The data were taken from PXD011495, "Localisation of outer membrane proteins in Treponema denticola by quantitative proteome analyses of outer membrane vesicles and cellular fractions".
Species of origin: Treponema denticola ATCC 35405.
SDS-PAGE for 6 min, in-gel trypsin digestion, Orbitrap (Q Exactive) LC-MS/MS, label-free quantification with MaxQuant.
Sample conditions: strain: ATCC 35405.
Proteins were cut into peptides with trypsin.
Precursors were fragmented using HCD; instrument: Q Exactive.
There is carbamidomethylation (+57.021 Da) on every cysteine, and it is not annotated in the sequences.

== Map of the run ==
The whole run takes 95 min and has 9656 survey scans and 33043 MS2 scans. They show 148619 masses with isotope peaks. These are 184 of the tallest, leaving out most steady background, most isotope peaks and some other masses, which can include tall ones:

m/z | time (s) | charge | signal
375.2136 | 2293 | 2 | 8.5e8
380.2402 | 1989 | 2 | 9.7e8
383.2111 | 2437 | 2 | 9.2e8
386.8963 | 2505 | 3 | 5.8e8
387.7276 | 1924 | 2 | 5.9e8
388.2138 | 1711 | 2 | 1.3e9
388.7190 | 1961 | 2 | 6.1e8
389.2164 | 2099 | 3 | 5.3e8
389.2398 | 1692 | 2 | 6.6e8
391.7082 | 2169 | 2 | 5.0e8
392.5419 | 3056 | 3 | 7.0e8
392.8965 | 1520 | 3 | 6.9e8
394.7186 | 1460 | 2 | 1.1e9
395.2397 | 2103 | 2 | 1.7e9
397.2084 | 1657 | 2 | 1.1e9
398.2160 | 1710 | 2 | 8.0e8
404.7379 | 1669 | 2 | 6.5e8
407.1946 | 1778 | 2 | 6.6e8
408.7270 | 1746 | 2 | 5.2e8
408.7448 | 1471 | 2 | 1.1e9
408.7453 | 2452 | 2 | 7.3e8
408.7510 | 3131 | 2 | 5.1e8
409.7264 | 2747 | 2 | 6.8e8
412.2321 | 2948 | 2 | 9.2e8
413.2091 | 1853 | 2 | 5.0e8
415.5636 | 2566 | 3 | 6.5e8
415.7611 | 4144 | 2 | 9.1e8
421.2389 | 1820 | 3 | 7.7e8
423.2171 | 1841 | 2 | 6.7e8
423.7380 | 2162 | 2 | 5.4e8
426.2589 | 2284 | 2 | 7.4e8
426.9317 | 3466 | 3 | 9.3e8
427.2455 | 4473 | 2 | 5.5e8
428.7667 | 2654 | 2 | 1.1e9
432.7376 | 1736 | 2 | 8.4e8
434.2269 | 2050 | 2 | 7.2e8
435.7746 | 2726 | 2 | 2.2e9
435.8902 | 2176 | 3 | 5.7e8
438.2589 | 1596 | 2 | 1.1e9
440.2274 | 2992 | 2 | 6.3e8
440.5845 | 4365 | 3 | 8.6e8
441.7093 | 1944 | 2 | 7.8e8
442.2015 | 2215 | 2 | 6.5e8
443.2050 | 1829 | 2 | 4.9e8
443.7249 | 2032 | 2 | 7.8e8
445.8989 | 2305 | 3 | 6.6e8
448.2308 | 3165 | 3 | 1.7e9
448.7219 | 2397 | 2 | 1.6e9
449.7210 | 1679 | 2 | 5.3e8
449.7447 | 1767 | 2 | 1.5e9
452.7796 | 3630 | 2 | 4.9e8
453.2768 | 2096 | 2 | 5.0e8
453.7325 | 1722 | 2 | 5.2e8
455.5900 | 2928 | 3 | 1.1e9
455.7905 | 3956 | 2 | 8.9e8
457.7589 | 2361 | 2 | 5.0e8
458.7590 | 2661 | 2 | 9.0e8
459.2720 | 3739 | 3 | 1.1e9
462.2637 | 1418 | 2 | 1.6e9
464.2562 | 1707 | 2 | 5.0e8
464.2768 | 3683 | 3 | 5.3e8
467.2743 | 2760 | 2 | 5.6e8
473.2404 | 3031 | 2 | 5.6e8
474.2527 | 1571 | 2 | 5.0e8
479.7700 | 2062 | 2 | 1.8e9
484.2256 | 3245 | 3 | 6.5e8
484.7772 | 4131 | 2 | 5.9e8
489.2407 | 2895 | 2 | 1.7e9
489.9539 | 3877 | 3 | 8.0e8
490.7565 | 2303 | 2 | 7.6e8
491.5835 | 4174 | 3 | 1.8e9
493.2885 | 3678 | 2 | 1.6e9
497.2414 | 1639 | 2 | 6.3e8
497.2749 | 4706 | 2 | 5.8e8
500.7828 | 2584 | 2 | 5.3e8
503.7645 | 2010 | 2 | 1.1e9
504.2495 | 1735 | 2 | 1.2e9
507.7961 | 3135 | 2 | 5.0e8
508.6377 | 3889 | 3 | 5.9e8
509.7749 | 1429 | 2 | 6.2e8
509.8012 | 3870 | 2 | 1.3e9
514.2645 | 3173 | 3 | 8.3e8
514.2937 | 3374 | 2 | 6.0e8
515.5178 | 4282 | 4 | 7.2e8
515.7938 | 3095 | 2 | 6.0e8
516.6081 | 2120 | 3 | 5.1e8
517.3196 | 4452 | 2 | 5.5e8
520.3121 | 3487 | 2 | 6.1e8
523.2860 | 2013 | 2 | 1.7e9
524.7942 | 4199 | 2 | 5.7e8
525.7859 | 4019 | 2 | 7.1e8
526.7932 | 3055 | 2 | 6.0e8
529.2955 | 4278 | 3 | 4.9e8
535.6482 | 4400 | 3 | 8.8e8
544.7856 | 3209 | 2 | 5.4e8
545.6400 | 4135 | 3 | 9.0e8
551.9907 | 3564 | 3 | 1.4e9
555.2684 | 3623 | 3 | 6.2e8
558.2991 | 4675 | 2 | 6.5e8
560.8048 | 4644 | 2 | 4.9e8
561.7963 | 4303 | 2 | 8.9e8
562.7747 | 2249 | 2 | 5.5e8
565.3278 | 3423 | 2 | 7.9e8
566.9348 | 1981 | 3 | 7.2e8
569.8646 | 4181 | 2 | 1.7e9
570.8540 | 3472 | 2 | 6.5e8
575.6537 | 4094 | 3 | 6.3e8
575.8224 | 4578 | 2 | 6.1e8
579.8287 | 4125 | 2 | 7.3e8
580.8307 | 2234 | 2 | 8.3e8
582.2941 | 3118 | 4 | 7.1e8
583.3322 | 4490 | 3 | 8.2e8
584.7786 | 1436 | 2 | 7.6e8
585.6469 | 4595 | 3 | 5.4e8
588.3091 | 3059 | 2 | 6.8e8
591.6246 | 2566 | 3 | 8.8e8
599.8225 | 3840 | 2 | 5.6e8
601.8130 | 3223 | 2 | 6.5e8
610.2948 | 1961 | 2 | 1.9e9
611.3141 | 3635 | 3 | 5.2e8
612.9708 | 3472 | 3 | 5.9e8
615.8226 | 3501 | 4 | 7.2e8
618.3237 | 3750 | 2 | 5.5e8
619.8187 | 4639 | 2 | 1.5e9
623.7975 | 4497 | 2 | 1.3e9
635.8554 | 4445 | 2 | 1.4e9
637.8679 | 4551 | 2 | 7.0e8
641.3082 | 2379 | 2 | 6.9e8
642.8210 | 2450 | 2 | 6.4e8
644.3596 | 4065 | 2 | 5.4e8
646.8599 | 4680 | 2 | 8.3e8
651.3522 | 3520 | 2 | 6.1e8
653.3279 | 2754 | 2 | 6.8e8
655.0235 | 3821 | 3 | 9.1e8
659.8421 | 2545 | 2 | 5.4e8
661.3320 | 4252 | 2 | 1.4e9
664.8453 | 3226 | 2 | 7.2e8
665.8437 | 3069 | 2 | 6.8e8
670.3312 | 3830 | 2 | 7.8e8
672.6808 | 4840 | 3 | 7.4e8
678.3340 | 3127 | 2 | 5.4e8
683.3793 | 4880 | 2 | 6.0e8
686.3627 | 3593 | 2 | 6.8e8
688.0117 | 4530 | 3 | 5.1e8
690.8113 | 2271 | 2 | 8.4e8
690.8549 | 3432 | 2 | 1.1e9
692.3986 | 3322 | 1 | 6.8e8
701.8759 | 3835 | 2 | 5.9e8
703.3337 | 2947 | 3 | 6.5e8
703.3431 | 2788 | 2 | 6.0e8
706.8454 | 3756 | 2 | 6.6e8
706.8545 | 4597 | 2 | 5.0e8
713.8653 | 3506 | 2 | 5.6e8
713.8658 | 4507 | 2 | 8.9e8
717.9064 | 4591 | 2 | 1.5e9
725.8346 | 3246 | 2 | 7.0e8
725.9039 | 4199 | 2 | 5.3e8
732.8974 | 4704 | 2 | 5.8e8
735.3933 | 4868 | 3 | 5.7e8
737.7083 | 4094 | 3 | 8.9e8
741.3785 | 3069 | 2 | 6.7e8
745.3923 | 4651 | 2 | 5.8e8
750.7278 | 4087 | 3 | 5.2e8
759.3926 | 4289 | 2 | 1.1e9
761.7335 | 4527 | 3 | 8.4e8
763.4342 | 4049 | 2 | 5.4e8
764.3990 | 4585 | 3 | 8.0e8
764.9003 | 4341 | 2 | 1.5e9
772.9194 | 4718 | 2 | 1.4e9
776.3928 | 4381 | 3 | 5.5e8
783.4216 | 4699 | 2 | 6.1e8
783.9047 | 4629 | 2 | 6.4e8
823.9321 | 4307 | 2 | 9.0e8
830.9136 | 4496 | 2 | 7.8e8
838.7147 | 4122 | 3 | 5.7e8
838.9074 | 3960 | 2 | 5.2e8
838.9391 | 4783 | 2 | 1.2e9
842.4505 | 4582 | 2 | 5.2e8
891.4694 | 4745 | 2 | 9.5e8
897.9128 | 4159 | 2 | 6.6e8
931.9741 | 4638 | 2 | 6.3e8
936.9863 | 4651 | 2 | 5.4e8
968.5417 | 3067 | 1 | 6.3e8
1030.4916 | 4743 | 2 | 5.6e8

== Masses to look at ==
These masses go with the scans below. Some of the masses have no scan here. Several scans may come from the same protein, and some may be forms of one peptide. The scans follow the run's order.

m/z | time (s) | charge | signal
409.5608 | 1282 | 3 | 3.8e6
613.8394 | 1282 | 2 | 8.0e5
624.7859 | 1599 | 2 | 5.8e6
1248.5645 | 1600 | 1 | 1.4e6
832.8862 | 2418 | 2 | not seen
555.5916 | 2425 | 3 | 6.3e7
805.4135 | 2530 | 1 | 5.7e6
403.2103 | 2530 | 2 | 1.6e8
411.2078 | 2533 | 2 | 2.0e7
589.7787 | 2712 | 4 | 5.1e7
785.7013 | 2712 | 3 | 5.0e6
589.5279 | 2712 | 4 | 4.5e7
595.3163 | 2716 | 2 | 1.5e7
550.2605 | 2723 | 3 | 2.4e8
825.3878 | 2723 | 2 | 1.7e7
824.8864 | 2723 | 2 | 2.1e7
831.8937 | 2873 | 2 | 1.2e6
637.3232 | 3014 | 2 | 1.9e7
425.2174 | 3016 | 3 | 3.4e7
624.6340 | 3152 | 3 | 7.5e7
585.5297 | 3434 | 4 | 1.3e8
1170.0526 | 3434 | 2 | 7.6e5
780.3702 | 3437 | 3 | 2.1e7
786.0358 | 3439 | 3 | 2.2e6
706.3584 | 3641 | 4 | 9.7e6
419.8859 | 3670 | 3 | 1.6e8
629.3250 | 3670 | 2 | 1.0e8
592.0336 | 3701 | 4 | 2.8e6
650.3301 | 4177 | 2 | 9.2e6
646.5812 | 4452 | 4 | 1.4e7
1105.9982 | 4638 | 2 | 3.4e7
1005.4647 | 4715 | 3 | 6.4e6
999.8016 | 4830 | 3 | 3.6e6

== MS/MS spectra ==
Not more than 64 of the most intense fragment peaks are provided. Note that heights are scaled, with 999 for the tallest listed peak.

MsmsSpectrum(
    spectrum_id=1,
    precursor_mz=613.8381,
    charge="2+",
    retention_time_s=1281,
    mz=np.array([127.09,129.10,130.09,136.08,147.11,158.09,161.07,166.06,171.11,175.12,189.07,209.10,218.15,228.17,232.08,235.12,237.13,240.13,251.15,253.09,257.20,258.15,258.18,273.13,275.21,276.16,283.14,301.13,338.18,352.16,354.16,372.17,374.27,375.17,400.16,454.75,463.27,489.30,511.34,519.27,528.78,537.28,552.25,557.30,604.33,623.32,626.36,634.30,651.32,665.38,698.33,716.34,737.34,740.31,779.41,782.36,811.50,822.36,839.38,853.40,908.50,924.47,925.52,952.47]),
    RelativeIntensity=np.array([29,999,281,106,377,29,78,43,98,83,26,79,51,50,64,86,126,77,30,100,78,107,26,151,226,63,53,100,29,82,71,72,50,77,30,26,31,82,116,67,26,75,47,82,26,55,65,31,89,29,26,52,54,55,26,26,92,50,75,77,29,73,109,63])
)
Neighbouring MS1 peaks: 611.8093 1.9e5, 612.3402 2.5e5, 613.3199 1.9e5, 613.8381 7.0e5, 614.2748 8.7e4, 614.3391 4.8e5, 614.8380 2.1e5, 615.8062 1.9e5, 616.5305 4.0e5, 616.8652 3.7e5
Hits: {"LGMNGKDHVKK": 0.99}
From: Glycine reductase complex protein GrdC (grdC, Q73R51)
Matched peaks:
  129.10 y1-H2O
  147.11 y1
  130.09 y1-NH3
  275.21 y2
  511.34 y4
  925.52 y8
  171.11 b2
  352.16 DHV internal
  557.30 y10++
  257.20 y2-H2O
  853.40 b8
  924.47 a9
  626.36 y5
  952.47 b9
  716.34 b7
  374.27 y3
  463.27 y8++
  908.50 y8-NH3
  698.33 b7-H2O
  258.18 y2-NH3
  454.75 y8-NH3++
  528.78 y9++

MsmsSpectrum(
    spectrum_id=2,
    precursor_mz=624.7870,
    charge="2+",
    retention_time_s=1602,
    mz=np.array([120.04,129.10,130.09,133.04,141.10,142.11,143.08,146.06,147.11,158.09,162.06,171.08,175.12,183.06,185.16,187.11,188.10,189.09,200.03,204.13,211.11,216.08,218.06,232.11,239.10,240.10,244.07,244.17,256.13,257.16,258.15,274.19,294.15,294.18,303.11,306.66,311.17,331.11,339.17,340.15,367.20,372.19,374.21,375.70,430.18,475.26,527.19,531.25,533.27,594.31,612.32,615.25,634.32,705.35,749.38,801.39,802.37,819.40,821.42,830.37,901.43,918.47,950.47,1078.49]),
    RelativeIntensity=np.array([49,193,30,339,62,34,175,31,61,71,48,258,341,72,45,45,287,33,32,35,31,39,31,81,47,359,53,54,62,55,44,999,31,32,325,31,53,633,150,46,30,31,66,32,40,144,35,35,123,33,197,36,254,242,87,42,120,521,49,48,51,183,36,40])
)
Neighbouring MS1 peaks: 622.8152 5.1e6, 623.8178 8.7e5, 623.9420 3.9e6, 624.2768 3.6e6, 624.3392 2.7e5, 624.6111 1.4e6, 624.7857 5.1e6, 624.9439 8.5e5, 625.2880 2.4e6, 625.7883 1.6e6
Hits: {"[Delta:H(2)C(2)]-SGCVNATGSDVR": 0.85, "another sequence or form": 0.15}
From: Glycine reductase complex protein GrdC (grdC, Q73R51)
Matched peaks:
  274.19 y2
  331.11 b3
  819.40 y8
  175.12 y1
  133.04 Imm-C(cam)
  303.11 a3
  171.08 b2
  634.32 y6
  705.35 y7
  918.47 y9
  143.08 a2
  533.27 y5
  802.37 y8-NH3
  158.09 y1-NH3
  257.16 y2-NH3
  901.43 y9-NH3
  801.39 y8-H2O
  1078.49 y10
  430.18 b4
  615.25 b6
  527.19 b5-NH3
  218.06 GC internal
  372.19 y3-NH3

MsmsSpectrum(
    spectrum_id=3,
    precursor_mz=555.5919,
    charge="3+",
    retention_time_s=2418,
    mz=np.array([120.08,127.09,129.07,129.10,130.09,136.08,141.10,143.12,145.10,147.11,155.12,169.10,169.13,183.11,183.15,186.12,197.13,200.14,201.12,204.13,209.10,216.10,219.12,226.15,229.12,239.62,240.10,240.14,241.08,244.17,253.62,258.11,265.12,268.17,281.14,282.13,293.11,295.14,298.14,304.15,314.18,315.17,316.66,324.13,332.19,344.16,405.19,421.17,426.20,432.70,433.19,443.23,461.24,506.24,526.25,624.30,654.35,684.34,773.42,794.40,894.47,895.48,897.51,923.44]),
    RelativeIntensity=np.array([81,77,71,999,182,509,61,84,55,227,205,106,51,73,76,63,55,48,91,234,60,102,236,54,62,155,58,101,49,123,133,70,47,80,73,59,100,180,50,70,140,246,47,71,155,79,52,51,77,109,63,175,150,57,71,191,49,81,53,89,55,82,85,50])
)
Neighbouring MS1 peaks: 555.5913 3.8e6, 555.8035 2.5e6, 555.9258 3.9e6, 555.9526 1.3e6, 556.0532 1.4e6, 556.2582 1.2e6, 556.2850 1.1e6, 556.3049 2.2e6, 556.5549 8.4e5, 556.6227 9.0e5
Hits: {"M[Oxidation]VDAHTAEGLYEQGK": 0.99}
From: Glycine reductase complex protein GrdC (grdC, Q73R51)
Matched peaks:
  129.10 y1-H2O
  136.08 Imm-Y
  315.17 y3-NH3
  219.12 a2
  204.13 y2
  147.11 y1
  624.30 y5
  130.09 y1-NH3
  443.23 y4-H2O
  332.19 y3
  461.24 y4
  314.18 y3-H2O
  794.40 y7
  183.11 b2-CH4SO
  324.13 DAH internal
  258.11 AEG internal
  186.12 y2-H2O
  240.10 AEG-H2O internal
  506.24 b5-CH4SO
  421.17 YEQ internal
  298.14 b3-CH4SO
  923.44 y8

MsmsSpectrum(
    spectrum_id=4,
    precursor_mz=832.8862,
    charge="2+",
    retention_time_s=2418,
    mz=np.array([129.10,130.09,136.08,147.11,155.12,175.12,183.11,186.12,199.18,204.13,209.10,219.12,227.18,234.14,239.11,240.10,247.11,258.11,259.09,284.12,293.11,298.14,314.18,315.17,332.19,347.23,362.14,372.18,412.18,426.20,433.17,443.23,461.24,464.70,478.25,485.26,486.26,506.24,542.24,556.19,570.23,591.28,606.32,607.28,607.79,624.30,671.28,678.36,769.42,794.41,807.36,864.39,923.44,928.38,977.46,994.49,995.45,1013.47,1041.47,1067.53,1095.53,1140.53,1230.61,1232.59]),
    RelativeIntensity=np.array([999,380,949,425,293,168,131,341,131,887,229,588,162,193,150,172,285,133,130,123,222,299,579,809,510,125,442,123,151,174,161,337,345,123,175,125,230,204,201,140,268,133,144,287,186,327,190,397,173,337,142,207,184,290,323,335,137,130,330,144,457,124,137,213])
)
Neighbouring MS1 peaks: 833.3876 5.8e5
Same neutral mass as scan 3, in a different charge state and at about the same time. The peaks in common include scan 3's y1, y2, y3, y4, y5, y7 and y8.
Hits: {"M[Oxidation]VDAHTAEGLYEQGK": 0.99}
From: Glycine reductase complex protein GrdC (grdC, Q73R51)
Matched peaks:
  129.10 y1-H2O
  136.08 Imm-Y
  204.13 y2
  315.17 y3-NH3
  219.12 a2
  314.18 y3-H2O
  332.19 y3
  1095.53 y10
  362.14 b3
  147.11 y1
  130.09 y1-NH3
  461.24 y4
  186.12 y2-H2O
  443.23 y4-H2O
  794.41 y7
  994.49 y9
  1041.47 b10
  624.30 y5
  977.46 y9-NH3
  298.14 b3-CH4SO
  928.38 b9
  607.28 b6-CH4SO
  247.11 b2
  570.23 b5
  209.10 AH internal
  293.11 YE internal
  1232.59 y11
  864.39 b9-CH4SO
  506.24 b5-CH4SO
  542.24 a5
  671.28 b6
  607.79 y11-H2O++
  923.44 y8
  240.10 EQ-H2O internal
  433.17 b4
  239.11 HT internal
  258.11 EQ internal
  183.11 b2-CH4SO
  1013.47 a10
  1140.53 b11-CH4SO
  464.70 b9++

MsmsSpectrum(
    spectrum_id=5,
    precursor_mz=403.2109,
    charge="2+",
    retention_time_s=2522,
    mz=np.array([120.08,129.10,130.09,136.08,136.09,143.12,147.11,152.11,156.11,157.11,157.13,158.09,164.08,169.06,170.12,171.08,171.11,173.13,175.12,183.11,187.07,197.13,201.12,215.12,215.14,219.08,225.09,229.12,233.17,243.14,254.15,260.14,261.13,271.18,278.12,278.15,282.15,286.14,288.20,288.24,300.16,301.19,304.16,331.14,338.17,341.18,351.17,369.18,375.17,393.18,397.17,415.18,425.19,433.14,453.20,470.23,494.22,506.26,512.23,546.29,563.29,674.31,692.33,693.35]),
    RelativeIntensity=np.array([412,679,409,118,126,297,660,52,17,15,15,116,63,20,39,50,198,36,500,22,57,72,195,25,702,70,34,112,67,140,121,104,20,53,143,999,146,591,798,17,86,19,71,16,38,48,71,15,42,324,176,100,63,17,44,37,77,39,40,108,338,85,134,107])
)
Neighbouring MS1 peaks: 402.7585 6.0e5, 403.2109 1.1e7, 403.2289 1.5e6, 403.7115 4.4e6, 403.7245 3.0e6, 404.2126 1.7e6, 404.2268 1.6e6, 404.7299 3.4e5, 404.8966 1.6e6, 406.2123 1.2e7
Hits: {"LEGIDMK": 0.99}
From: Glycine reductase complex protein GrdC (grdC, Q73R51)
Matched peaks:
  278.15 y2
  215.14 a2
  129.10 y1-H2O
  147.11 y1
  286.14 GID internal
  130.09 y1-NH3
  563.29 y5
  393.18 y3
  282.15 y5++
  243.14 b2
  692.33 y6
  260.14 y2-H2O
  415.18 EGID internal
  300.16 b3
  674.31 y6-H2O
  375.17 y3-H2O
  506.26 y4
  261.13 y2-NH3

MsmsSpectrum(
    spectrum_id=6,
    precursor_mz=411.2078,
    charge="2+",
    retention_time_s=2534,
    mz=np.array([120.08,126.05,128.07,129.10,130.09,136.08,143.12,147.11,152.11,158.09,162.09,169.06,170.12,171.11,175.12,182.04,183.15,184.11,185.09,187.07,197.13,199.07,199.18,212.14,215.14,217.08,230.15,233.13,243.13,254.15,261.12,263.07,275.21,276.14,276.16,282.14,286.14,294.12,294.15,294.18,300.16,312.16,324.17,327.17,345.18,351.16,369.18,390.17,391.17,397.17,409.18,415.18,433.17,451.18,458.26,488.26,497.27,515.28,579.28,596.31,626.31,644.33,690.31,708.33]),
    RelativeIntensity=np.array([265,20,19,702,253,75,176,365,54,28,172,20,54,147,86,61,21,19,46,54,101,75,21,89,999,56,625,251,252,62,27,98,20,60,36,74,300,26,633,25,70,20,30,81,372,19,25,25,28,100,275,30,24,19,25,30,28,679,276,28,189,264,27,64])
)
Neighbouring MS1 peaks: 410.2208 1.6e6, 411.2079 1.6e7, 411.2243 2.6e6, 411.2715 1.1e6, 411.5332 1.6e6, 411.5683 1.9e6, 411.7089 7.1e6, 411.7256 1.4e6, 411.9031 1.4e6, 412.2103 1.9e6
Against scan 5, this peptide measures about 15.99 Da heavier. Shared peaks include that scan's b2, b3 and y1. Shifted by that mass: that scan's y2 to 294.15, y3 to 409.18, y5 to 579.28, y6 to 708.33.
Hits: {"LEGIDM[Oxidation]K": 0.99}
From: Glycine reductase complex protein GrdC (grdC, Q73R51)
Matched peaks:
  215.14 a2
  129.10 y1-H2O
  515.28 y5-CH4SO
  294.15 y2
  230.15 y2-CH4SO
  345.18 y3-CH4SO
  147.11 y1
  286.14 GID internal
  579.28 y5
  409.18 y3
  644.33 y6-CH4SO
  130.09 y1-NH3
  243.13 b2
  282.14 b3-H2O
  300.16 b3
  708.33 y6
  276.14 y2-H2O
  415.18 EGID internal
  391.17 y3-H2O
  690.31 y6-H2O
  458.26 y4-CH4SO

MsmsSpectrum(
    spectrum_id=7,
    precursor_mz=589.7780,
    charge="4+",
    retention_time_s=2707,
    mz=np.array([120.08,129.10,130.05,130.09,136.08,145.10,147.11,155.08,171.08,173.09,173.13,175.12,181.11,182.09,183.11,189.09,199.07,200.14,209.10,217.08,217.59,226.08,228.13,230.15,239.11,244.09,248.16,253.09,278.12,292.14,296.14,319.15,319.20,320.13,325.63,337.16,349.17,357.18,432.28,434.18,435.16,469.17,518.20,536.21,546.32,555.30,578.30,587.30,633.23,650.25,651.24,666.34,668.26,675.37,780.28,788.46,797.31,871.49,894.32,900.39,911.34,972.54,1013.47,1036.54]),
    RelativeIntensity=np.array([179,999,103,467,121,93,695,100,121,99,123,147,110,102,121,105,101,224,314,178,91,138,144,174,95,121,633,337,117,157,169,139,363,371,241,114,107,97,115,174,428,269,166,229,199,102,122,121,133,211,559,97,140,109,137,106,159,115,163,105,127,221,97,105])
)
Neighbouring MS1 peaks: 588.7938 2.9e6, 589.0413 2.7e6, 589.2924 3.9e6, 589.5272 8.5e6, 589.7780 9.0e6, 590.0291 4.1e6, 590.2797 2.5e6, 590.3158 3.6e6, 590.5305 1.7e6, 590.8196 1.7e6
Hits: {"QAHDTDENLSAHTM[Oxidation]LENLATK with an M+1 precursor": 0.98}
From: Glycine reductase complex protein GrdC (grdC, Q73R51)
Matched peaks:
  129.10 y1-H2O
  147.11 y1
  248.16 y2
  651.24 b6-NH3
  130.09 y1-NH3
  435.16 b4-NH3
  320.13 b3-NH3
  319.20 y3
  253.09 HD internal
  209.10 AH internal
  469.17 HDTD internal
  325.63 b6-H2O++
  536.21 b5-NH3
  200.14 NL-CO internal
  972.54 y9-CH4SO
  650.25 b6-H2O
  546.32 y5
  217.08 DT internal
  230.15 y2-H2O
  434.18 b4-H2O
  296.14 SAH internal
  894.32 b8-NH3
  797.31 b7
  228.13 NL internal
  668.26 b6
  319.15 b3-H2O
  226.08 EN-H2O internal
  780.28 b7-NH3
  911.34 b8
  578.30 y10-H2O++
  244.09 EN internal
  587.30 y10++
  278.12 SAH-H2O internal
  871.49 y8-CH4SO
  432.28 y4
  337.16 b3
  181.11 AH-CO internal
  675.37 y6
  788.46 y7
  189.09 DT-CO internal
  1036.54 y9
  555.30 y10-CH4SO++
  182.09 b2-H2O
  199.07 DT-H2O internal
  155.08 AT-H2O internal
  173.09 AT internal
  666.34 y12++
  357.18 ENL internal
  239.11 HT internal
  145.10 AT-CO internal
  217.59 b4-H2O++

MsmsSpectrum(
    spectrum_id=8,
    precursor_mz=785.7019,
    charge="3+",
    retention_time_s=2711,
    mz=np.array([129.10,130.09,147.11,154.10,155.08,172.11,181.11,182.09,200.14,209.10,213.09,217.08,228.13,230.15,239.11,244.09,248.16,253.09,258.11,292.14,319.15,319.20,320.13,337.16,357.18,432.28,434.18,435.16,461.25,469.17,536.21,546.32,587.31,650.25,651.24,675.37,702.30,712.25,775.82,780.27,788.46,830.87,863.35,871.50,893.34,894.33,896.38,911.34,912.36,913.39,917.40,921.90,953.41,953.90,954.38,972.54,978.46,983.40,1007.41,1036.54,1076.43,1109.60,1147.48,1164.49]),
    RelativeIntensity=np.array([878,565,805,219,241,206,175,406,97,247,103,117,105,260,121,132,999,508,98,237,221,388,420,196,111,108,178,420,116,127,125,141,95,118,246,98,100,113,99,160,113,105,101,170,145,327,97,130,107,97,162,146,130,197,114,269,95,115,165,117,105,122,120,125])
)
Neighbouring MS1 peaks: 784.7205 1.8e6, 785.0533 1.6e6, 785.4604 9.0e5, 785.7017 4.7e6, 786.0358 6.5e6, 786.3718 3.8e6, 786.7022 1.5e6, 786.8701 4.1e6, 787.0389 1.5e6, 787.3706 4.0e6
Hits: {"QAHDTDENLSAHTM[Oxidation]LENLATK": 0.99}
From: Glycine reductase complex protein GrdC (grdC, Q73R51)
Matched peaks:
  248.16 y2
  129.10 y1-H2O
  147.11 y1
  130.09 y1-NH3
  253.09 HD internal
  435.16 b4-NH3
  320.13 b3-NH3
  182.09 b2-H2O
  319.20 y3
  894.33 b8-NH3
  972.54 y9-CH4SO
  230.15 y2-H2O
  209.10 AH internal
  651.24 b6-NH3
  319.15 b3-H2O
  172.11 a2
  953.90 b17-NH3++
  337.16 b3
  434.18 b4-H2O
  181.11 AH-CO internal
  871.50 y8-CH4SO
  1007.41 b9-NH3
  780.27 b7-NH3
  893.34 b8-H2O
  546.32 y5
  244.09 EN internal
  953.41 b17-H2O++
  911.34 b8
  469.17 HDTD internal
  536.21 b5-NH3
  1164.49 b11-H2O
  1109.60 y10-CH4SO
  239.11 HT internal
  650.25 b6-H2O
  1036.54 y9
  217.08 DT internal
  788.46 y7
  357.18 ENL internal
  432.28 y4
  228.13 NL internal
  702.30 b13-NH3++
  775.82 b14-NH3++
  675.37 y6
  200.14 NL-CO internal
  896.38 b16-H2O++
  587.31 y10++

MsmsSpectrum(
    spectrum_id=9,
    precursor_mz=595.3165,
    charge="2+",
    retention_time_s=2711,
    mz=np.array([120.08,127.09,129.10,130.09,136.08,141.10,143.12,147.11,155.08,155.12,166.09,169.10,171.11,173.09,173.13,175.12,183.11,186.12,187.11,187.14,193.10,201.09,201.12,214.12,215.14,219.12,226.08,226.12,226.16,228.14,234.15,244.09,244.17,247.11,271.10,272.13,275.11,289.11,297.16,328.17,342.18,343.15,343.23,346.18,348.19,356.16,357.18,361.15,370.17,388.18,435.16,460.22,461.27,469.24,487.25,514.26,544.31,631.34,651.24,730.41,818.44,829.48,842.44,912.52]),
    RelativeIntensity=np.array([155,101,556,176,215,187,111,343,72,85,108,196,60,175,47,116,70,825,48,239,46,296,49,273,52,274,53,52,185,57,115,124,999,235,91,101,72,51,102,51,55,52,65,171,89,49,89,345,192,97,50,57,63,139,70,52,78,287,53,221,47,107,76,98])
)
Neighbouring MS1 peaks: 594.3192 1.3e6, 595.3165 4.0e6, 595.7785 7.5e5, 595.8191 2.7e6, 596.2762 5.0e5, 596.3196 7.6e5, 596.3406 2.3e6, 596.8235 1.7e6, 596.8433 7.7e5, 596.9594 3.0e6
Hits: {"NVM[Oxidation]VVSGGSVPK": 0.99}
From: Glycine reductase complex protein GrdC (grdC, Q73R51)
Matched peaks:
  244.17 y2
  186.12 a2
  129.10 y1-H2O
  361.15 b3
  147.11 y1
  631.34 y7
  214.12 b2
  730.41 y8
  226.16 y2-H2O
  130.09 y1-NH3
  346.18 VM[Oxidation]V internal
  829.48 y9
  297.16 b3-CH4SO
  912.52 y10-CH4SO
  544.31 y6
  343.23 y3
  460.22 b4
  343.15 b3-H2O
  289.11 SGGS internal

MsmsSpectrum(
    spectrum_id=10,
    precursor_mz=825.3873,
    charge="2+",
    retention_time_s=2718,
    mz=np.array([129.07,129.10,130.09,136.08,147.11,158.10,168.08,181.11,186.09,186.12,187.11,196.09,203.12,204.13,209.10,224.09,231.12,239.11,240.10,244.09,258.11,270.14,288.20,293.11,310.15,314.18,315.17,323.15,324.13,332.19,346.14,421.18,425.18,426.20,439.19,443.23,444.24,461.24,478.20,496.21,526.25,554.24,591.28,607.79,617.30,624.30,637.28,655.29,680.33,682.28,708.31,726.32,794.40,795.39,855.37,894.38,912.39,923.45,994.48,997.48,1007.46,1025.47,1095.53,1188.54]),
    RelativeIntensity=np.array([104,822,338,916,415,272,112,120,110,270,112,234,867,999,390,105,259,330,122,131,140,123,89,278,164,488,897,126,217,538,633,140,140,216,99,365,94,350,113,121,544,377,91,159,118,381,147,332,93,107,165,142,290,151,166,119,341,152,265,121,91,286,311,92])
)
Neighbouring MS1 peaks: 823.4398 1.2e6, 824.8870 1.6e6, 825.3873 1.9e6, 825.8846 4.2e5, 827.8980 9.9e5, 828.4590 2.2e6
Hits: {"MVDAHTAEGLYEQGK with an M+1 precursor": 0.99}
From: Glycine reductase complex protein GrdC (grdC, Q73R51)
Matched peaks:
  204.13 y2
  136.08 Imm-Y
  315.17 y3-NH3
  203.12 a2
  129.10 y1-H2O
  346.14 b3
  526.25 a5
  332.19 y3
  314.18 y3-H2O
  147.11 y1
  209.10 AH internal
  624.30 y5
  554.24 b5
  443.23 y4-H2O
  461.24 y4
  912.39 b9
  130.09 y1-NH3
  655.29 b6
  239.11 HT internal
  1095.53 y10
  794.40 y7
  1025.47 b10
  293.11 YE internal
  186.12 y2-H2O
  994.48 y9
  231.12 b2
  324.13 DAH internal
  855.37 b8
  708.31 b7-H2O
  310.15 AHT internal
  607.79 y11-H2O++
  923.45 y8
  637.28 b6-H2O
  726.32 b7
  425.18 DAHT internal
  421.18 YEQ internal
  258.11 EQ internal
  240.10 EQ-H2O internal
  997.48 a10
  181.11 AH-CO internal
  894.38 b9-H2O
  187.11 y2-NH3
  186.09 QG internal
  439.19 HTAE internal
  1188.54 b11
  1007.46 b10-H2O

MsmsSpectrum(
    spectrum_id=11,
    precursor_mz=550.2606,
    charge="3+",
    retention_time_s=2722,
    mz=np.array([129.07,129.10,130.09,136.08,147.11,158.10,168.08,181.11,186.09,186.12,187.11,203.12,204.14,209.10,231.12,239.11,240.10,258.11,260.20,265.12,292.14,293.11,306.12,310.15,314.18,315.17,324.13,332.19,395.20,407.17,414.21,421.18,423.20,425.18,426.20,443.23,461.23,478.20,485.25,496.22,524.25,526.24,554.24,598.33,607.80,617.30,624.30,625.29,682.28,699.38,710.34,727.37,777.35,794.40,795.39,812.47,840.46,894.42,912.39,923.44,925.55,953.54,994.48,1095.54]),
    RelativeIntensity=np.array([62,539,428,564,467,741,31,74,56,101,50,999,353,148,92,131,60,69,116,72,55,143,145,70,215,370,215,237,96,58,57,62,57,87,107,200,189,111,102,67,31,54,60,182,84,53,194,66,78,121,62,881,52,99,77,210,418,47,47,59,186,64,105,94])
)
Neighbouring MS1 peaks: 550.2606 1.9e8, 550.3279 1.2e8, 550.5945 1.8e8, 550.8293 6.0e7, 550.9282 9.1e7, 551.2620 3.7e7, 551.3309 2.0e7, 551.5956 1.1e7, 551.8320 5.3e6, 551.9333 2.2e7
Compared with scan 3, the neutral mass is about 15.99 Da lighter. Shared peaks include scan 3's y1, y2, y3, y4, y5, y7 and y8.
Hits: {"MVDAHTAEGLYEQGK": 0.99}
From: Glycine reductase complex protein GrdC (grdC, Q73R51)
Matched peaks:
  203.12 a2
  136.08 Imm-Y
  129.10 y1-H2O
  147.11 y1
  130.09 y1-NH3
  315.17 y3-NH3
  204.14 y2
  332.19 y3
  324.13 DAH internal
  314.18 y3-H2O
  443.23 y4-H2O
  624.30 y5
  461.23 y4
  209.10 AH internal
  293.11 YE internal
  239.11 HT internal
  994.48 y9
  186.12 y2-H2O
  794.40 y7
  1095.54 y10
  231.12 b2
  425.18 DAHT internal
  607.80 y11-H2O++
  181.11 AH-CO internal
  265.12 YE-CO internal
  310.15 AHT internal
  258.11 EQ internal
  240.10 EQ-H2O internal
  554.24 b5
  923.44 y8
  423.20 VDAH internal
  186.09 QG internal
  292.14 AHT-H2O internal
  526.24 a5
  187.11 y2-NH3
  912.39 b9
Probable second peptide in the scan: RQEALELIK (2+, m/z 550.33): y2 260.20, b3 414.21, b4 485.25, b5 598.33, b6 727.37, b7 840.46, b8 953.54

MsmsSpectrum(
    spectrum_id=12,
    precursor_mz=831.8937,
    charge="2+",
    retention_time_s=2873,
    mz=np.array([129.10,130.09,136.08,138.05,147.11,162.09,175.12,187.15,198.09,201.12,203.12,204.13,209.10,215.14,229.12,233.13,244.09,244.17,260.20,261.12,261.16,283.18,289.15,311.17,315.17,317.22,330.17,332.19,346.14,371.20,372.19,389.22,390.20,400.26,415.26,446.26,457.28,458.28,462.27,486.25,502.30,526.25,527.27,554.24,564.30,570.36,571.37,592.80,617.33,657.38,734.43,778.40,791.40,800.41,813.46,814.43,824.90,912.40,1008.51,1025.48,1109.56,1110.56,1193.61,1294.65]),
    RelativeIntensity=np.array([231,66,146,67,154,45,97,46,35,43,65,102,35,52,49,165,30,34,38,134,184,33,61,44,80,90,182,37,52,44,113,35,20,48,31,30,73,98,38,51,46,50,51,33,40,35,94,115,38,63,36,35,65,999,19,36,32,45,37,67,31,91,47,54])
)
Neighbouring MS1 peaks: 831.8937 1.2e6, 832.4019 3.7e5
Compared with scan 11, this peptide measures about 14.01 Da heavier. Shared peaks include that scan's b5, b9, y1, y2 and y3. Moved by the same mass: scan 11's y9 to 1008.51, y10 to 1109.56.
Hits: {"MVDAHTAEGLYE[Methyl]QGK": 0.85, "another sequence or form": 0.15}
From: Glycine reductase complex protein GrdC (grdC, Q73R51)
Matched peaks:
  129.10 y1-H2O
  147.11 y1
  136.08 Imm-Y
  204.13 y2
  315.17 y3-NH3
  1025.48 b10
  130.09 y1-NH3
  203.12 a2
  791.40 y7-NH3
  346.14 b3
  526.25 a5
  912.40 b9
  1008.51 y9
  332.19 y3
  554.24 b5
  1109.56 y10

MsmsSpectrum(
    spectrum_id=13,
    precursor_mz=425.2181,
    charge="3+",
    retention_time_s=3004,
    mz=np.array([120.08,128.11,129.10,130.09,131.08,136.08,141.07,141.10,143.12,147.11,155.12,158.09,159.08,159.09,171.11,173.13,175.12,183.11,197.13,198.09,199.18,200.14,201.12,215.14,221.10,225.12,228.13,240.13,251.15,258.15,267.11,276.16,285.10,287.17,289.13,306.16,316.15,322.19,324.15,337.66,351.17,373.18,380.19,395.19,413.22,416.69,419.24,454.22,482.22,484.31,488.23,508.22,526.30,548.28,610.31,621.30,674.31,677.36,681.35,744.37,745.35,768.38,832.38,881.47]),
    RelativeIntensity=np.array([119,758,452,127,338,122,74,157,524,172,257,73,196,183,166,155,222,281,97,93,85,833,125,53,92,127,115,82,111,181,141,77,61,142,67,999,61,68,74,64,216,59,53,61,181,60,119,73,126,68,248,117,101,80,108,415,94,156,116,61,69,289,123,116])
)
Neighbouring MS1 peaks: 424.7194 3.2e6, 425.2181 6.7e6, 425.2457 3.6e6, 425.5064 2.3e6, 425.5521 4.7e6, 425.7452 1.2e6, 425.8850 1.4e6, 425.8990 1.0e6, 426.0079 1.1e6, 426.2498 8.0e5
Hits: {"ASGILSAWHM[Oxidation]GK": 0.99}
From: Glycine reductase complex protein GrdC (grdC, Q73R51)
Matched peaks:
  129.10 y1-H2O
  131.08 a2
  768.38 y7-CH4SO
  488.23 y4
  351.17 y3
  159.08 b2
  159.09 Imm-W
  147.11 y1
  287.17 y3-CH4SO
  130.09 y1-NH3
  832.38 y7
  881.47 y8-CH4SO
  681.35 y6-CH4SO
  610.31 y5-CH4SO
  674.31 y5
  198.09 b3-H2O
  141.07 b2-H2O
  337.66 y5++
  416.69 y7++
  373.18 y6++

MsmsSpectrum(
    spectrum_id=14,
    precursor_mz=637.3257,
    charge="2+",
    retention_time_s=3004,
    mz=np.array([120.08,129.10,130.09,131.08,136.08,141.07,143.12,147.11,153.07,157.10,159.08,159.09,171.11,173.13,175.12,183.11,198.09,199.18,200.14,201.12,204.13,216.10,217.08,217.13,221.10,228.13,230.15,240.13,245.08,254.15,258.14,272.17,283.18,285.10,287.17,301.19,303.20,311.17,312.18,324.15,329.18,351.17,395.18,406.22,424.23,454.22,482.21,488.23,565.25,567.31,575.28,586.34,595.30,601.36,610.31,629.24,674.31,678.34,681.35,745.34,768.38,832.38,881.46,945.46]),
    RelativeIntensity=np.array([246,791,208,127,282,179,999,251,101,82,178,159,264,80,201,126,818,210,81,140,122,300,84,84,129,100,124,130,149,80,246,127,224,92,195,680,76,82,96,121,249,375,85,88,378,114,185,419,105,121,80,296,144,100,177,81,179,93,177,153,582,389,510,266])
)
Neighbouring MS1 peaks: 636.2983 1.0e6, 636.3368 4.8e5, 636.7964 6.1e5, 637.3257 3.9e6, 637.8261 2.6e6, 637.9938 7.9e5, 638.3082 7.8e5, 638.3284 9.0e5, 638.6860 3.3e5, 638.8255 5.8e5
The same neutral mass as scan 13, in a different charge state and at about the same time. Shared peaks include that scan's b2, y1, y3, y4, y5 and y7.
Hits: {"ASGILSAWHM[Oxidation]GK": 0.99}
From: Glycine reductase complex protein GrdC (grdC, Q73R51)
Matched peaks:
  198.09 b3-H2O
  129.10 y1-H2O
  301.19 a4
  768.38 y7-CH4SO
  881.46 y8-CH4SO
  488.23 y4
  832.38 y7
  424.23 y4-CH4SO
  351.17 y3
  216.10 b3
  945.46 y8
  147.11 y1
  329.18 b4
  258.14 SGI internal
  130.09 y1-NH3
  287.17 y3-CH4SO
  482.21 SAWH internal
  141.07 b2-H2O
  674.31 y5
  159.08 b2
  681.35 y6-CH4SO
  610.31 y5-CH4SO
  159.09 Imm-W
  745.34 y6
  240.13 SGI-H2O internal
  131.08 a2
  204.13 y2
  395.18 AWH internal
  311.17 b4-H2O

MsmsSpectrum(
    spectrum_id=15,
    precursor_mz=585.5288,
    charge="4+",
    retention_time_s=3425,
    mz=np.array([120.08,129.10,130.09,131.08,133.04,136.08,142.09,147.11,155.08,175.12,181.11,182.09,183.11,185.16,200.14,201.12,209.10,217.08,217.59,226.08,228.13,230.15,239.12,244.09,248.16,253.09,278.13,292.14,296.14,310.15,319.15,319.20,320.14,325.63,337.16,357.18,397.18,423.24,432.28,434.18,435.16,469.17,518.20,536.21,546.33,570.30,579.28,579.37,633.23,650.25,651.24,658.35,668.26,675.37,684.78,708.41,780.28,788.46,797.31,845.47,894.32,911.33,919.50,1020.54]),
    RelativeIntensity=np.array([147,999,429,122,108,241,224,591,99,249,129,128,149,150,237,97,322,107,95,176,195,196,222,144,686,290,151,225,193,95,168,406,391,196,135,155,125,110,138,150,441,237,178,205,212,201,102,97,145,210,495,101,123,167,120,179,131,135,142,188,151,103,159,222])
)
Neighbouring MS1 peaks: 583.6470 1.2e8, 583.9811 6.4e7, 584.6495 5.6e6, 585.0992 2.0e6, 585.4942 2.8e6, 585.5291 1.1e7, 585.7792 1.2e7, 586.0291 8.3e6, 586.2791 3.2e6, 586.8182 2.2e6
Against scan 8, this peptide measures about 16.00 Da lighter. The peaks in common include that scan's b3, y1, y2, y3, y4, y5, y6 and y7. Shifted by that mass: that scan's y9 to 1020.54.
Hits: {"QAHDTDENLSAHTMLENLATK": 0.99}
From: Glycine reductase complex protein GrdC (grdC, Q73R51)
Matched peaks:
  129.10 y1-H2O
  248.16 y2
  147.11 y1
  651.24 b6-NH3
  435.16 b4-NH3
  130.09 y1-NH3
  319.20 y3
  320.14 b3-NH3
  209.10 AH internal
  253.09 HD internal
  200.14 NL-CO internal
  469.17 HDTD internal
  1020.54 y9
  239.12 HT internal
  546.33 y5
  650.25 b6-H2O
  536.21 b5-NH3
  570.30 y10-H2O++
  325.63 b6-H2O++
  230.15 y2-H2O
  228.13 NL internal
  296.14 SAH internal
  226.08 EN-H2O internal
  319.15 b3-H2O
  675.37 y6
  919.50 y8
  357.18 ENL internal
  278.13 SAH-H2O internal
  894.32 b8-NH3
  434.18 b4-H2O
  183.11 LS-H2O internal
  244.09 EN internal
  797.31 b7
  432.28 y4
  788.46 y7
  337.16 b3
  780.28 b7-NH3
  181.11 AH-CO internal
  182.09 b2-H2O
  397.18 SAHT internal
  668.26 b6
  217.08 DT internal
  201.12 LS internal
  217.59 b4-H2O++

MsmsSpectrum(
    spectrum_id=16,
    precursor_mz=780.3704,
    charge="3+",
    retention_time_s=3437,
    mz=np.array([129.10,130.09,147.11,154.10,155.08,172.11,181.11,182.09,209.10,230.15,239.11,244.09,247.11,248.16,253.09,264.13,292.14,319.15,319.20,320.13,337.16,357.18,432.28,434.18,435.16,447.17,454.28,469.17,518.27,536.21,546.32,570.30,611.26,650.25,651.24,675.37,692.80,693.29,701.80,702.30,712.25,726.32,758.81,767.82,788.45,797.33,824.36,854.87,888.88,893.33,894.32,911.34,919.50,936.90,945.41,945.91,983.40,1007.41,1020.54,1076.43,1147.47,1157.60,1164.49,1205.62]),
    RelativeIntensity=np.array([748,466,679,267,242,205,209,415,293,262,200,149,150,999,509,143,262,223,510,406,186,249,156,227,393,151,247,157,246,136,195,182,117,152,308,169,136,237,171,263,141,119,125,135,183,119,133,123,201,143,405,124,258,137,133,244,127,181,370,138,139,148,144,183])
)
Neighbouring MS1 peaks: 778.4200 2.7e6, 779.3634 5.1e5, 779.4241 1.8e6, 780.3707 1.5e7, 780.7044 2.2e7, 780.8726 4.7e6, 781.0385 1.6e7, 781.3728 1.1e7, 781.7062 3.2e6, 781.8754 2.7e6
Same neutral mass as scan 15, at another charge and at about the same time. The peaks in common include that scan's y2, y3, y4, y5, y6, y7, y8 and y9.
Hits: {"QAHDTDENLSAHTMLENLATK": 0.99}
From: Glycine reductase complex protein GrdC (grdC, Q73R51)
Matched peaks:
  248.16 y2
  129.10 y1-H2O
  147.11 y1
  319.20 y3
  253.09 HD internal
  130.09 y1-NH3
  182.09 b2-H2O
  320.13 b3-NH3
  894.32 b8-NH3
  435.16 b4-NH3
  1020.54 y9
  651.24 b6-NH3
  209.10 AH internal
  702.30 b13-NH3++
  230.15 y2-H2O
  919.50 y8
  357.18 ENL internal
  945.91 b17-NH3++
  434.18 b4-H2O
  319.15 b3-H2O
  181.11 AH-CO internal
  172.11 a2
  888.88 b16-NH3++
  239.11 HT internal
  546.32 y5
  337.16 b3
  788.45 y7
  570.30 y10-H2O++
  1007.41 b9-NH3
  701.80 b13-H2O++
  675.37 y6
  469.17 HDTD internal
  432.28 y4
  650.25 b6-H2O
  447.17 b8-H2O++
  244.09 EN internal
  1157.60 y10
  1164.49 b11-H2O
  536.21 b5-NH3
  767.82 b14-NH3++
  824.36 b15-NH3++
  945.41 b17-H2O++

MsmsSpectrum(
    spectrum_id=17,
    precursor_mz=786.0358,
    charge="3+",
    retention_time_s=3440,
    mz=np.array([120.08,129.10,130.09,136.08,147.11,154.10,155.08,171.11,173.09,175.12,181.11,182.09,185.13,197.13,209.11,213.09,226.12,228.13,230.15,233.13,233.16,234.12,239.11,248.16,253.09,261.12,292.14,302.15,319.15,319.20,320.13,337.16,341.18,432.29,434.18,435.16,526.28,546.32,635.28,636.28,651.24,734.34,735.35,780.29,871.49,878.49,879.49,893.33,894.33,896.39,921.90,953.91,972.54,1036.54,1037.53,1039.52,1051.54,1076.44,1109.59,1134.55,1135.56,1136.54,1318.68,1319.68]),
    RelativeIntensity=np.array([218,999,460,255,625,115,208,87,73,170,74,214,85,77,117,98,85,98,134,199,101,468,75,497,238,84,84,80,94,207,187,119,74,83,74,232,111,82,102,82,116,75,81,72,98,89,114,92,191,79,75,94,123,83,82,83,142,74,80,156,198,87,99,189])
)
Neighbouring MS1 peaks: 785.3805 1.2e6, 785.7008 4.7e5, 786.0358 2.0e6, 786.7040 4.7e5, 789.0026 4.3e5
Hits: {"QAHDTDENLSAHTM[Oxidation]LENLATK with an M+1 precursor": 0.90}
From: Glycine reductase complex protein GrdC (grdC, Q73R51)
Matched peaks:
  129.10 y1-H2O
  147.11 y1
  248.16 y2
  130.09 y1-NH3
  435.16 b4-NH3
  182.09 b2-H2O
  319.20 y3
  894.33 b8-NH3
  320.13 b3-NH3
  230.15 y2-H2O
  972.54 y9-CH4SO
  337.16 b3
  651.24 b6-NH3
  871.49 y8-CH4SO
  319.15 b3-H2O
  953.91 b17-NH3++
  893.33 b8-H2O
  1036.54 y9
  432.29 y4
  546.32 y5
  896.39 b16-H2O++
  434.18 b4-H2O
  780.29 b7-NH3

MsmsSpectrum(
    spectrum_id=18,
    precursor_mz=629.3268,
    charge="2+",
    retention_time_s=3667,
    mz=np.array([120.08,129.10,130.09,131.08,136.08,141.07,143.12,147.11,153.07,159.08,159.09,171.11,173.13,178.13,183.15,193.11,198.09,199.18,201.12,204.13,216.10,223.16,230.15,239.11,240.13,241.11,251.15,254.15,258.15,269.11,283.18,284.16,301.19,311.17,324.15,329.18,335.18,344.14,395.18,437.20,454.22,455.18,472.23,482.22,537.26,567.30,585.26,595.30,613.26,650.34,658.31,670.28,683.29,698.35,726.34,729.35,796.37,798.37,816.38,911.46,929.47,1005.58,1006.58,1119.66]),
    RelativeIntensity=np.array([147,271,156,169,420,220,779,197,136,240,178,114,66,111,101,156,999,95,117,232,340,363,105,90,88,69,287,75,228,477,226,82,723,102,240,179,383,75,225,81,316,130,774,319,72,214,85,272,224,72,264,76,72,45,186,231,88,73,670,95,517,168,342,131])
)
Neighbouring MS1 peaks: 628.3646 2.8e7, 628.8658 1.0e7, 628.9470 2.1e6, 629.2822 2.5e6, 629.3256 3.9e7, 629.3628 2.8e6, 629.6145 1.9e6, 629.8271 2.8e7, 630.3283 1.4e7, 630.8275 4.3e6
Compared with scan 13, this peptide measures about 15.99 Da lighter. The peaks in common include scan 13's b2 and y1. Shifted by that mass: that scan's y3 to 335.18, y4 to 472.23, y5 to 658.31, y7 to 816.38.
Hits: {"ASGILSAWHMGK": 0.99}
From: Glycine reductase complex protein GrdC (grdC, Q73R51)
Matched peaks:
  198.09 b3-H2O
  143.12 GI-CO internal
  472.23 y4
  301.19 a4
  816.38 y7
  929.47 y8
  269.11 HM internal
  335.18 y3
  216.10 b3
  482.22 SAWH internal
  454.22 y4-H2O
  129.10 y1-H2O
  658.31 y5
  159.08 b2
  324.15 WH internal
  204.13 y2
  729.35 y6
  258.15 SGI internal
  395.18 AWH internal
  141.07 b2-H2O
  147.11 y1
  329.18 b4
  159.09 Imm-W
  131.08 a2
  130.09 y1-NH3
  201.12 LS internal
  171.11 GI internal
  311.17 b4-H2O
  911.46 y8-H2O
  240.13 SGI-H2O internal
  798.37 y7-H2O
  241.11 HM-CO internal
  173.13 LS-CO internal

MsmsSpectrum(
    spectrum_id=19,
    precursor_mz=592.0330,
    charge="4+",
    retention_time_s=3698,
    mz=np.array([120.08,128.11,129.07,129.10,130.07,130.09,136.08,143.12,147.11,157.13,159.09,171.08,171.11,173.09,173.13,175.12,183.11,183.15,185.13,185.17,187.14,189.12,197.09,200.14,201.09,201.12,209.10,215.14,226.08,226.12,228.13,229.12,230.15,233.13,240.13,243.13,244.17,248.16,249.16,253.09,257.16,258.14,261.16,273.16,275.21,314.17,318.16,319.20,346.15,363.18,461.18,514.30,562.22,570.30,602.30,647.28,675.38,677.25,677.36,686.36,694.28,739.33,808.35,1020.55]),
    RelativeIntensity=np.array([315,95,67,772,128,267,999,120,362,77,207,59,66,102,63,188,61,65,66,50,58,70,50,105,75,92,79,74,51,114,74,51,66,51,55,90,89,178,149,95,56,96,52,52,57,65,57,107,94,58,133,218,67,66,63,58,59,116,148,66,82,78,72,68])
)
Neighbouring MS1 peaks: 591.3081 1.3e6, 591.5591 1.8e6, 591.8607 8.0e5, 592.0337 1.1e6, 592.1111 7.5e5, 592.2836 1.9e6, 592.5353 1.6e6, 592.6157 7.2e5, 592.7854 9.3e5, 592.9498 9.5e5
Hits: {"[Delta:H(2)C(2)]-QAHDTDENLSAHTMLENLATK": 0.35, "another sequence or form": 0.65}
From: Glycine reductase complex protein GrdC (grdC, Q73R51), if the peptide is right
Matched peaks:
  129.10 y1-H2O
  147.11 y1
  130.09 y1-NH3
  248.16 y2
  461.18 b4-NH3
  677.25 b6-NH3
  226.12 b2
  319.20 y3
  346.15 b3-NH3
  694.28 b6
  1020.55 y9
  562.22 b5-NH3
  230.15 y2-H2O
  570.30 y10-H2O++
  675.38 y6
  363.18 b3

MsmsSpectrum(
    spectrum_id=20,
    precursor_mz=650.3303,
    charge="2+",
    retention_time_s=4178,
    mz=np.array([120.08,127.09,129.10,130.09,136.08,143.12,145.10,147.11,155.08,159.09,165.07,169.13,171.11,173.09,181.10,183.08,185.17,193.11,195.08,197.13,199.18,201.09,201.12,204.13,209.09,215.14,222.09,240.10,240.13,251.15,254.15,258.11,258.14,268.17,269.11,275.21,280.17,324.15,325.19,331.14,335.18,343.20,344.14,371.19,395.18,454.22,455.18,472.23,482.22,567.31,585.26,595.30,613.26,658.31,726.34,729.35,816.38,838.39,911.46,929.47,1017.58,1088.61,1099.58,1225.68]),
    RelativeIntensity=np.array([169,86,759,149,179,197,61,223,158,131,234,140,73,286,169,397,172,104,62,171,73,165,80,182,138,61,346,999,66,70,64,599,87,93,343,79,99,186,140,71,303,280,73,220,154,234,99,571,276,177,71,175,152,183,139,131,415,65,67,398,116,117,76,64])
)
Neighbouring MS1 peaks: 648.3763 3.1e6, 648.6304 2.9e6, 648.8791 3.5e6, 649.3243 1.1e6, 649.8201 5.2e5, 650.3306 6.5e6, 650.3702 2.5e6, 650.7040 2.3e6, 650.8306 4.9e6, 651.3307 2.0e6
Against scan 18, this peptide measures about 42.01 Da heavier. Shared peaks include scan 18's y1, y2, y3, y4, y5, y6, y7 and y8. Moved by the same mass: that scan's b2 to 201.09, b3 to 258.11, b4 to 371.19.
Hits: {"[Acetyl]-ASGILSAWHMGK": 0.90}
From: Glycine reductase complex protein GrdC (grdC, Q73R51)
Matched peaks:
  240.10 b3-H2O
  129.10 y1-H2O
  258.11 b3
  472.23 y4
  816.38 y7
  929.47 y8
  183.08 b2-H2O
  269.11 HM internal
  335.18 y3
  173.09 a2
  343.20 a4
  482.22 SAWH internal
  454.22 y4-H2O
  147.11 y1
  371.19 b4
  143.12 GI-CO internal
  324.15 WH internal
  658.31 y5
  204.13 y2
  201.09 b2
  395.18 AWH internal
  130.09 y1-NH3
  729.35 y6
  159.09 Imm-W
  258.14 SGI internal
  201.12 LS internal
  1099.58 y10
  171.11 GI internal
  911.46 y8-H2O
  240.13 SGI-H2O internal

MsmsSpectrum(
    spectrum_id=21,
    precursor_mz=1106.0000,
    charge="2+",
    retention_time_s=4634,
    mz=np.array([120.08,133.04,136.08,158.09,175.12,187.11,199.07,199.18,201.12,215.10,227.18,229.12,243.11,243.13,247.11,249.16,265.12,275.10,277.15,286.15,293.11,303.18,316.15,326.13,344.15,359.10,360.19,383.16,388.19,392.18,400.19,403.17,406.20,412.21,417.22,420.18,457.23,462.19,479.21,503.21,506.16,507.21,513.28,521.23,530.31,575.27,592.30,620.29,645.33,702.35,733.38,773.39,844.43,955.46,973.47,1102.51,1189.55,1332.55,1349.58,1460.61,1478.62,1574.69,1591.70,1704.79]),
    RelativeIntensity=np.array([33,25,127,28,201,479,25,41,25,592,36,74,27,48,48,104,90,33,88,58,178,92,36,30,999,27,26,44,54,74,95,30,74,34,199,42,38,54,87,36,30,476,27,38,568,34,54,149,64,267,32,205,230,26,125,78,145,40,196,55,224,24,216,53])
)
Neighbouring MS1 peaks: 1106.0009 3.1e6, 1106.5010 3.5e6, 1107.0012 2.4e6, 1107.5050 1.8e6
Hits: {"DVEYIIECSEEAAGDINQR": 0.99}
From: Glycine reductase complex protein GrdC (grdC, Q73R51)
Matched peaks:
  344.15 b3
  215.10 b2
  530.31 y4
  187.11 a2
  507.21 b4
  702.35 y6
  844.43 y8
  1478.62 y13
  1591.70 y14
  773.39 y7
  175.12 y1
  417.22 y3
  1349.58 y12
  293.11 EY internal
  620.29 b5
  1189.55 y11
  136.08 Imm-Y
  973.47 y9
  249.16 YI-CO internal
  400.19 y3-NH3
  303.18 y2
  265.12 EY-CO internal
  277.15 YI internal
  479.21 a4
  1102.51 y10
  392.18 VEY internal
  229.12 VE internal
  406.20 EYI internal
  645.33 y5
  286.15 y2-NH3
  1460.61 y13-H2O
  592.30 a5
  388.19 EYI-H2O internal
  1704.79 y15
  243.13 IE internal
  199.18 II-CO internal
  1332.55 y12-NH3
  227.18 II internal
  316.15 a3
  275.10 EY-H2O internal
  733.38 b6
  403.17 IEC internal
  326.13 b3-H2O
  506.16 ECSE internal
  158.09 y1-NH3
  243.11 NQ internal
  513.28 y4-NH3
  955.46 y9-H2O
  133.04 Imm-C(cam)
  201.12 VE-CO internal
  1574.69 y14-NH3

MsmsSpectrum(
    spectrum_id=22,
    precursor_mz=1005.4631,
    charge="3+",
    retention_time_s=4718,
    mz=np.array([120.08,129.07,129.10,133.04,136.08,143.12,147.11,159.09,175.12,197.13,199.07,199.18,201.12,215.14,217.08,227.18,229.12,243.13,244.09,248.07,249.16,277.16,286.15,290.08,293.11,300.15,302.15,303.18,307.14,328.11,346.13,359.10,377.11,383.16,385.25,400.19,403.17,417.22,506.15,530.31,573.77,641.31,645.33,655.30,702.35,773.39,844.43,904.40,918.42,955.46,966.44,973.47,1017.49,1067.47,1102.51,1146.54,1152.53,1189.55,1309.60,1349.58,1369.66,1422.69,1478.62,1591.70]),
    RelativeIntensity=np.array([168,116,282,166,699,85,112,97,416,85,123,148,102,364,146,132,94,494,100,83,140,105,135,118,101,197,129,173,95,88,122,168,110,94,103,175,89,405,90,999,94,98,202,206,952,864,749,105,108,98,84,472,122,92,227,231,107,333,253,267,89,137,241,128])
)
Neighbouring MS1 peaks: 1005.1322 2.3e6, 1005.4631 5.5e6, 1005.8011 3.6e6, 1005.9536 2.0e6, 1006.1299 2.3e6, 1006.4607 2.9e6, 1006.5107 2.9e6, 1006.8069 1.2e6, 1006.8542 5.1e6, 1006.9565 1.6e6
Hits: {"LEGIDM[Oxidation]KDVEYIIECSEEAAGDINQR with an M+1 precursor": 0.99}
From: Glycine reductase complex protein GrdC (grdC, Q73R51)
Matched peaks:
  530.31 y4
  702.35 y6
  773.39 y7
  844.43 y8
  136.08 Imm-Y
  243.13 b2
  973.47 y9
  175.12 y1
  417.22 y3
  215.14 a2
  1189.55 y11
  1349.58 y12
  1309.60 b11
  1478.62 y13
  1146.54 b10
  1102.51 y10
  655.30 b11++
  645.33 y5
  300.15 b3
  400.19 y3-NH3
  303.18 y2
  359.10 ECS-H2O internal
  133.04 Imm-C(cam)
  199.18 II-CO internal
  217.08 SE internal
  249.16 YI-CO internal
  1422.69 b12
  227.18 II internal
  1591.70 y14
  199.07 SE-H2O internal
  1017.49 b9
  346.13 SEE internal
  290.08 EC internal
  129.07 AG internal
  377.11 ECS internal
  918.42 b8
  904.40 b15-NH3++
  277.16 YI internal
  201.12 ID-CO internal
  293.11 EY internal
  244.09 AGD internal
  955.46 y9-H2O
  573.77 b10++
  229.12 ID internal
  403.17 IEC internal
  328.11 SEE-H2O internal
  248.07 CS internal

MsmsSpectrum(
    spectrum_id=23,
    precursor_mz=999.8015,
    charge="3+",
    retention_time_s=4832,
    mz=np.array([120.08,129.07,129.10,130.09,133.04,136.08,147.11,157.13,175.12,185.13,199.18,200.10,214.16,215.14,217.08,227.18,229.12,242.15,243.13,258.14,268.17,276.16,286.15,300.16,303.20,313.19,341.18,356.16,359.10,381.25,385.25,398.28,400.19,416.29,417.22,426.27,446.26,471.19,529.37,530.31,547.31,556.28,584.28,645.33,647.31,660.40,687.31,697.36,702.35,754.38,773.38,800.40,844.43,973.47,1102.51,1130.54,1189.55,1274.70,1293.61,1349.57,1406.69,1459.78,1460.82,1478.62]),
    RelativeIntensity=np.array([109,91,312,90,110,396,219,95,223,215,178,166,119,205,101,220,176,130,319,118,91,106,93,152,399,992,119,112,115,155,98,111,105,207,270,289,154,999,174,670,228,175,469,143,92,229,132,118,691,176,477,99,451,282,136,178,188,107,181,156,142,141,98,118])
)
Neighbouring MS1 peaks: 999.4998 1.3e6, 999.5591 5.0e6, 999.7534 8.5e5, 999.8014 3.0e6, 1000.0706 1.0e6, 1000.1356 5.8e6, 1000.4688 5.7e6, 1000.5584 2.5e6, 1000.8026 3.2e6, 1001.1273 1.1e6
Against scan 21, the neutral mass is about 786.40 Da heavier. Recurring here: that scan's y5, y6, y8, y9, y10, y11, y12 and y13. Shifted by that mass: scan 21's b3 to 1130.54 (b10 here), b4 to 1293.61 (b11 here), b5 to 1406.69 (b12 here).
Hits: {"LEGIDMKDVEYIIECSEEAAGDINQR": 0.99}
From: Glycine reductase complex protein GrdC (grdC, Q73R51)
Matched peaks:
  702.35 y6
  530.31 y4
  844.43 y8
  136.08 Imm-Y
  243.13 b2
  973.47 y9
  417.22 y3
  175.12 y1
  215.14 a2
  1189.55 y11
  1293.61 b11
  1130.54 b10
  200.10 AAG internal
  1349.57 y12
  300.16 b3
  645.33 y5
  1406.69 b12
  1102.51 y10
  1478.62 y13
  133.04 Imm-C(cam)
  400.19 y3-NH3
  647.31 b11++
Probable second peptide in the scan: LAQLLNADCLIILTAVEK (2+, m/z 999.57): y1 147.11, b2 185.13, y2 276.16, b3 313.19, b4 426.27, y4 446.26, y5 547.31, y6 660.40, y11 1274.70, y13 1459.78

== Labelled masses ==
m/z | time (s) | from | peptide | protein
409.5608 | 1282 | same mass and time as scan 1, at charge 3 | LGMNGKDHVKK | grdC
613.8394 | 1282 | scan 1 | LGMNGKDHVKK | grdC
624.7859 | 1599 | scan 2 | [Delta:H(2)C(2)]-SGCVNATGSDVR | grdC
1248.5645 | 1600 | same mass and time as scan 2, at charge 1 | [Delta:H(2)C(2)]-SGCVNATGSDVR | grdC
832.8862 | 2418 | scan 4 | M[Oxidation]VDAHTAEGLYEQGK | grdC
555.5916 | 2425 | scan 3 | M[Oxidation]VDAHTAEGLYEQGK | grdC
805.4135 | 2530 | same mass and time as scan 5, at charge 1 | LEGIDMK | grdC
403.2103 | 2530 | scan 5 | LEGIDMK | grdC
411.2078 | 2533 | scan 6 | LEGIDM[Oxidation]K | grdC
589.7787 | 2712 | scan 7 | QAHDTDENLSAHTM[Oxidation]LENLATK with an M+1 precursor | grdC
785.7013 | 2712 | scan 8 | QAHDTDENLSAHTM[Oxidation]LENLATK | grdC
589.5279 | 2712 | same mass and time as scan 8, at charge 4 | QAHDTDENLSAHTM[Oxidation]LENLATK | grdC
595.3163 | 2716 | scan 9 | NVM[Oxidation]VVSGGSVPK | grdC
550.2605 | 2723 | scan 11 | MVDAHTAEGLYEQGK | grdC
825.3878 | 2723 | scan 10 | MVDAHTAEGLYEQGK with an M+1 precursor | grdC
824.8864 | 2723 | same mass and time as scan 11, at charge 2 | MVDAHTAEGLYEQGK | grdC
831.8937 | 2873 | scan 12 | MVDAHTAEGLYE[Methyl]QGK | grdC
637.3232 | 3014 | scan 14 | ASGILSAWHM[Oxidation]GK | grdC
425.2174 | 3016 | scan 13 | ASGILSAWHM[Oxidation]GK | grdC
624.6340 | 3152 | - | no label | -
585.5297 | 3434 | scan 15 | QAHDTDENLSAHTMLENLATK | grdC
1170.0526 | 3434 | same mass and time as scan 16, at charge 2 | QAHDTDENLSAHTMLENLATK | grdC
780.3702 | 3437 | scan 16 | QAHDTDENLSAHTMLENLATK | grdC
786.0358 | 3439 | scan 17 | QAHDTDENLSAHTM[Oxidation]LENLATK with an M+1 precursor | grdC
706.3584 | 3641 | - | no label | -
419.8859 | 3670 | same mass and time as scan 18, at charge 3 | ASGILSAWHMGK | grdC
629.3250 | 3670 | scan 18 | ASGILSAWHMGK | grdC
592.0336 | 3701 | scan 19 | [Delta:H(2)C(2)]-QAHDTDENLSAHTMLENLATK (only a guess) | grdC, if the peptide is right
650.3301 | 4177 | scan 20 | [Acetyl]-ASGILSAWHMGK | grdC
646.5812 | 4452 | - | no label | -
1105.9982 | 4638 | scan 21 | DVEYIIECSEEAAGDINQR | grdC
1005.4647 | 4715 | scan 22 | LEGIDM[Oxidation]KDVEYIIECSEEAAGDINQR with an M+1 precursor | grdC
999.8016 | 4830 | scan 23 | LEGIDMKDVEYIIECSEEAAGDINQR | grdC

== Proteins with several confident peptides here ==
- Scans 1, 2, 3, 4, 5, 6, 7, 8, 9, 10, 11, 12, 13, 14, 15, 16, 17, 18, 20, 21, 22 and 23: 9 peptides of Glycine reductase complex protein GrdC (grdC, Q73R51). These scans cover residues 152-166, 173-231, 244-255 and 279-301 of its 512 residues. Scan 19 may belong here too.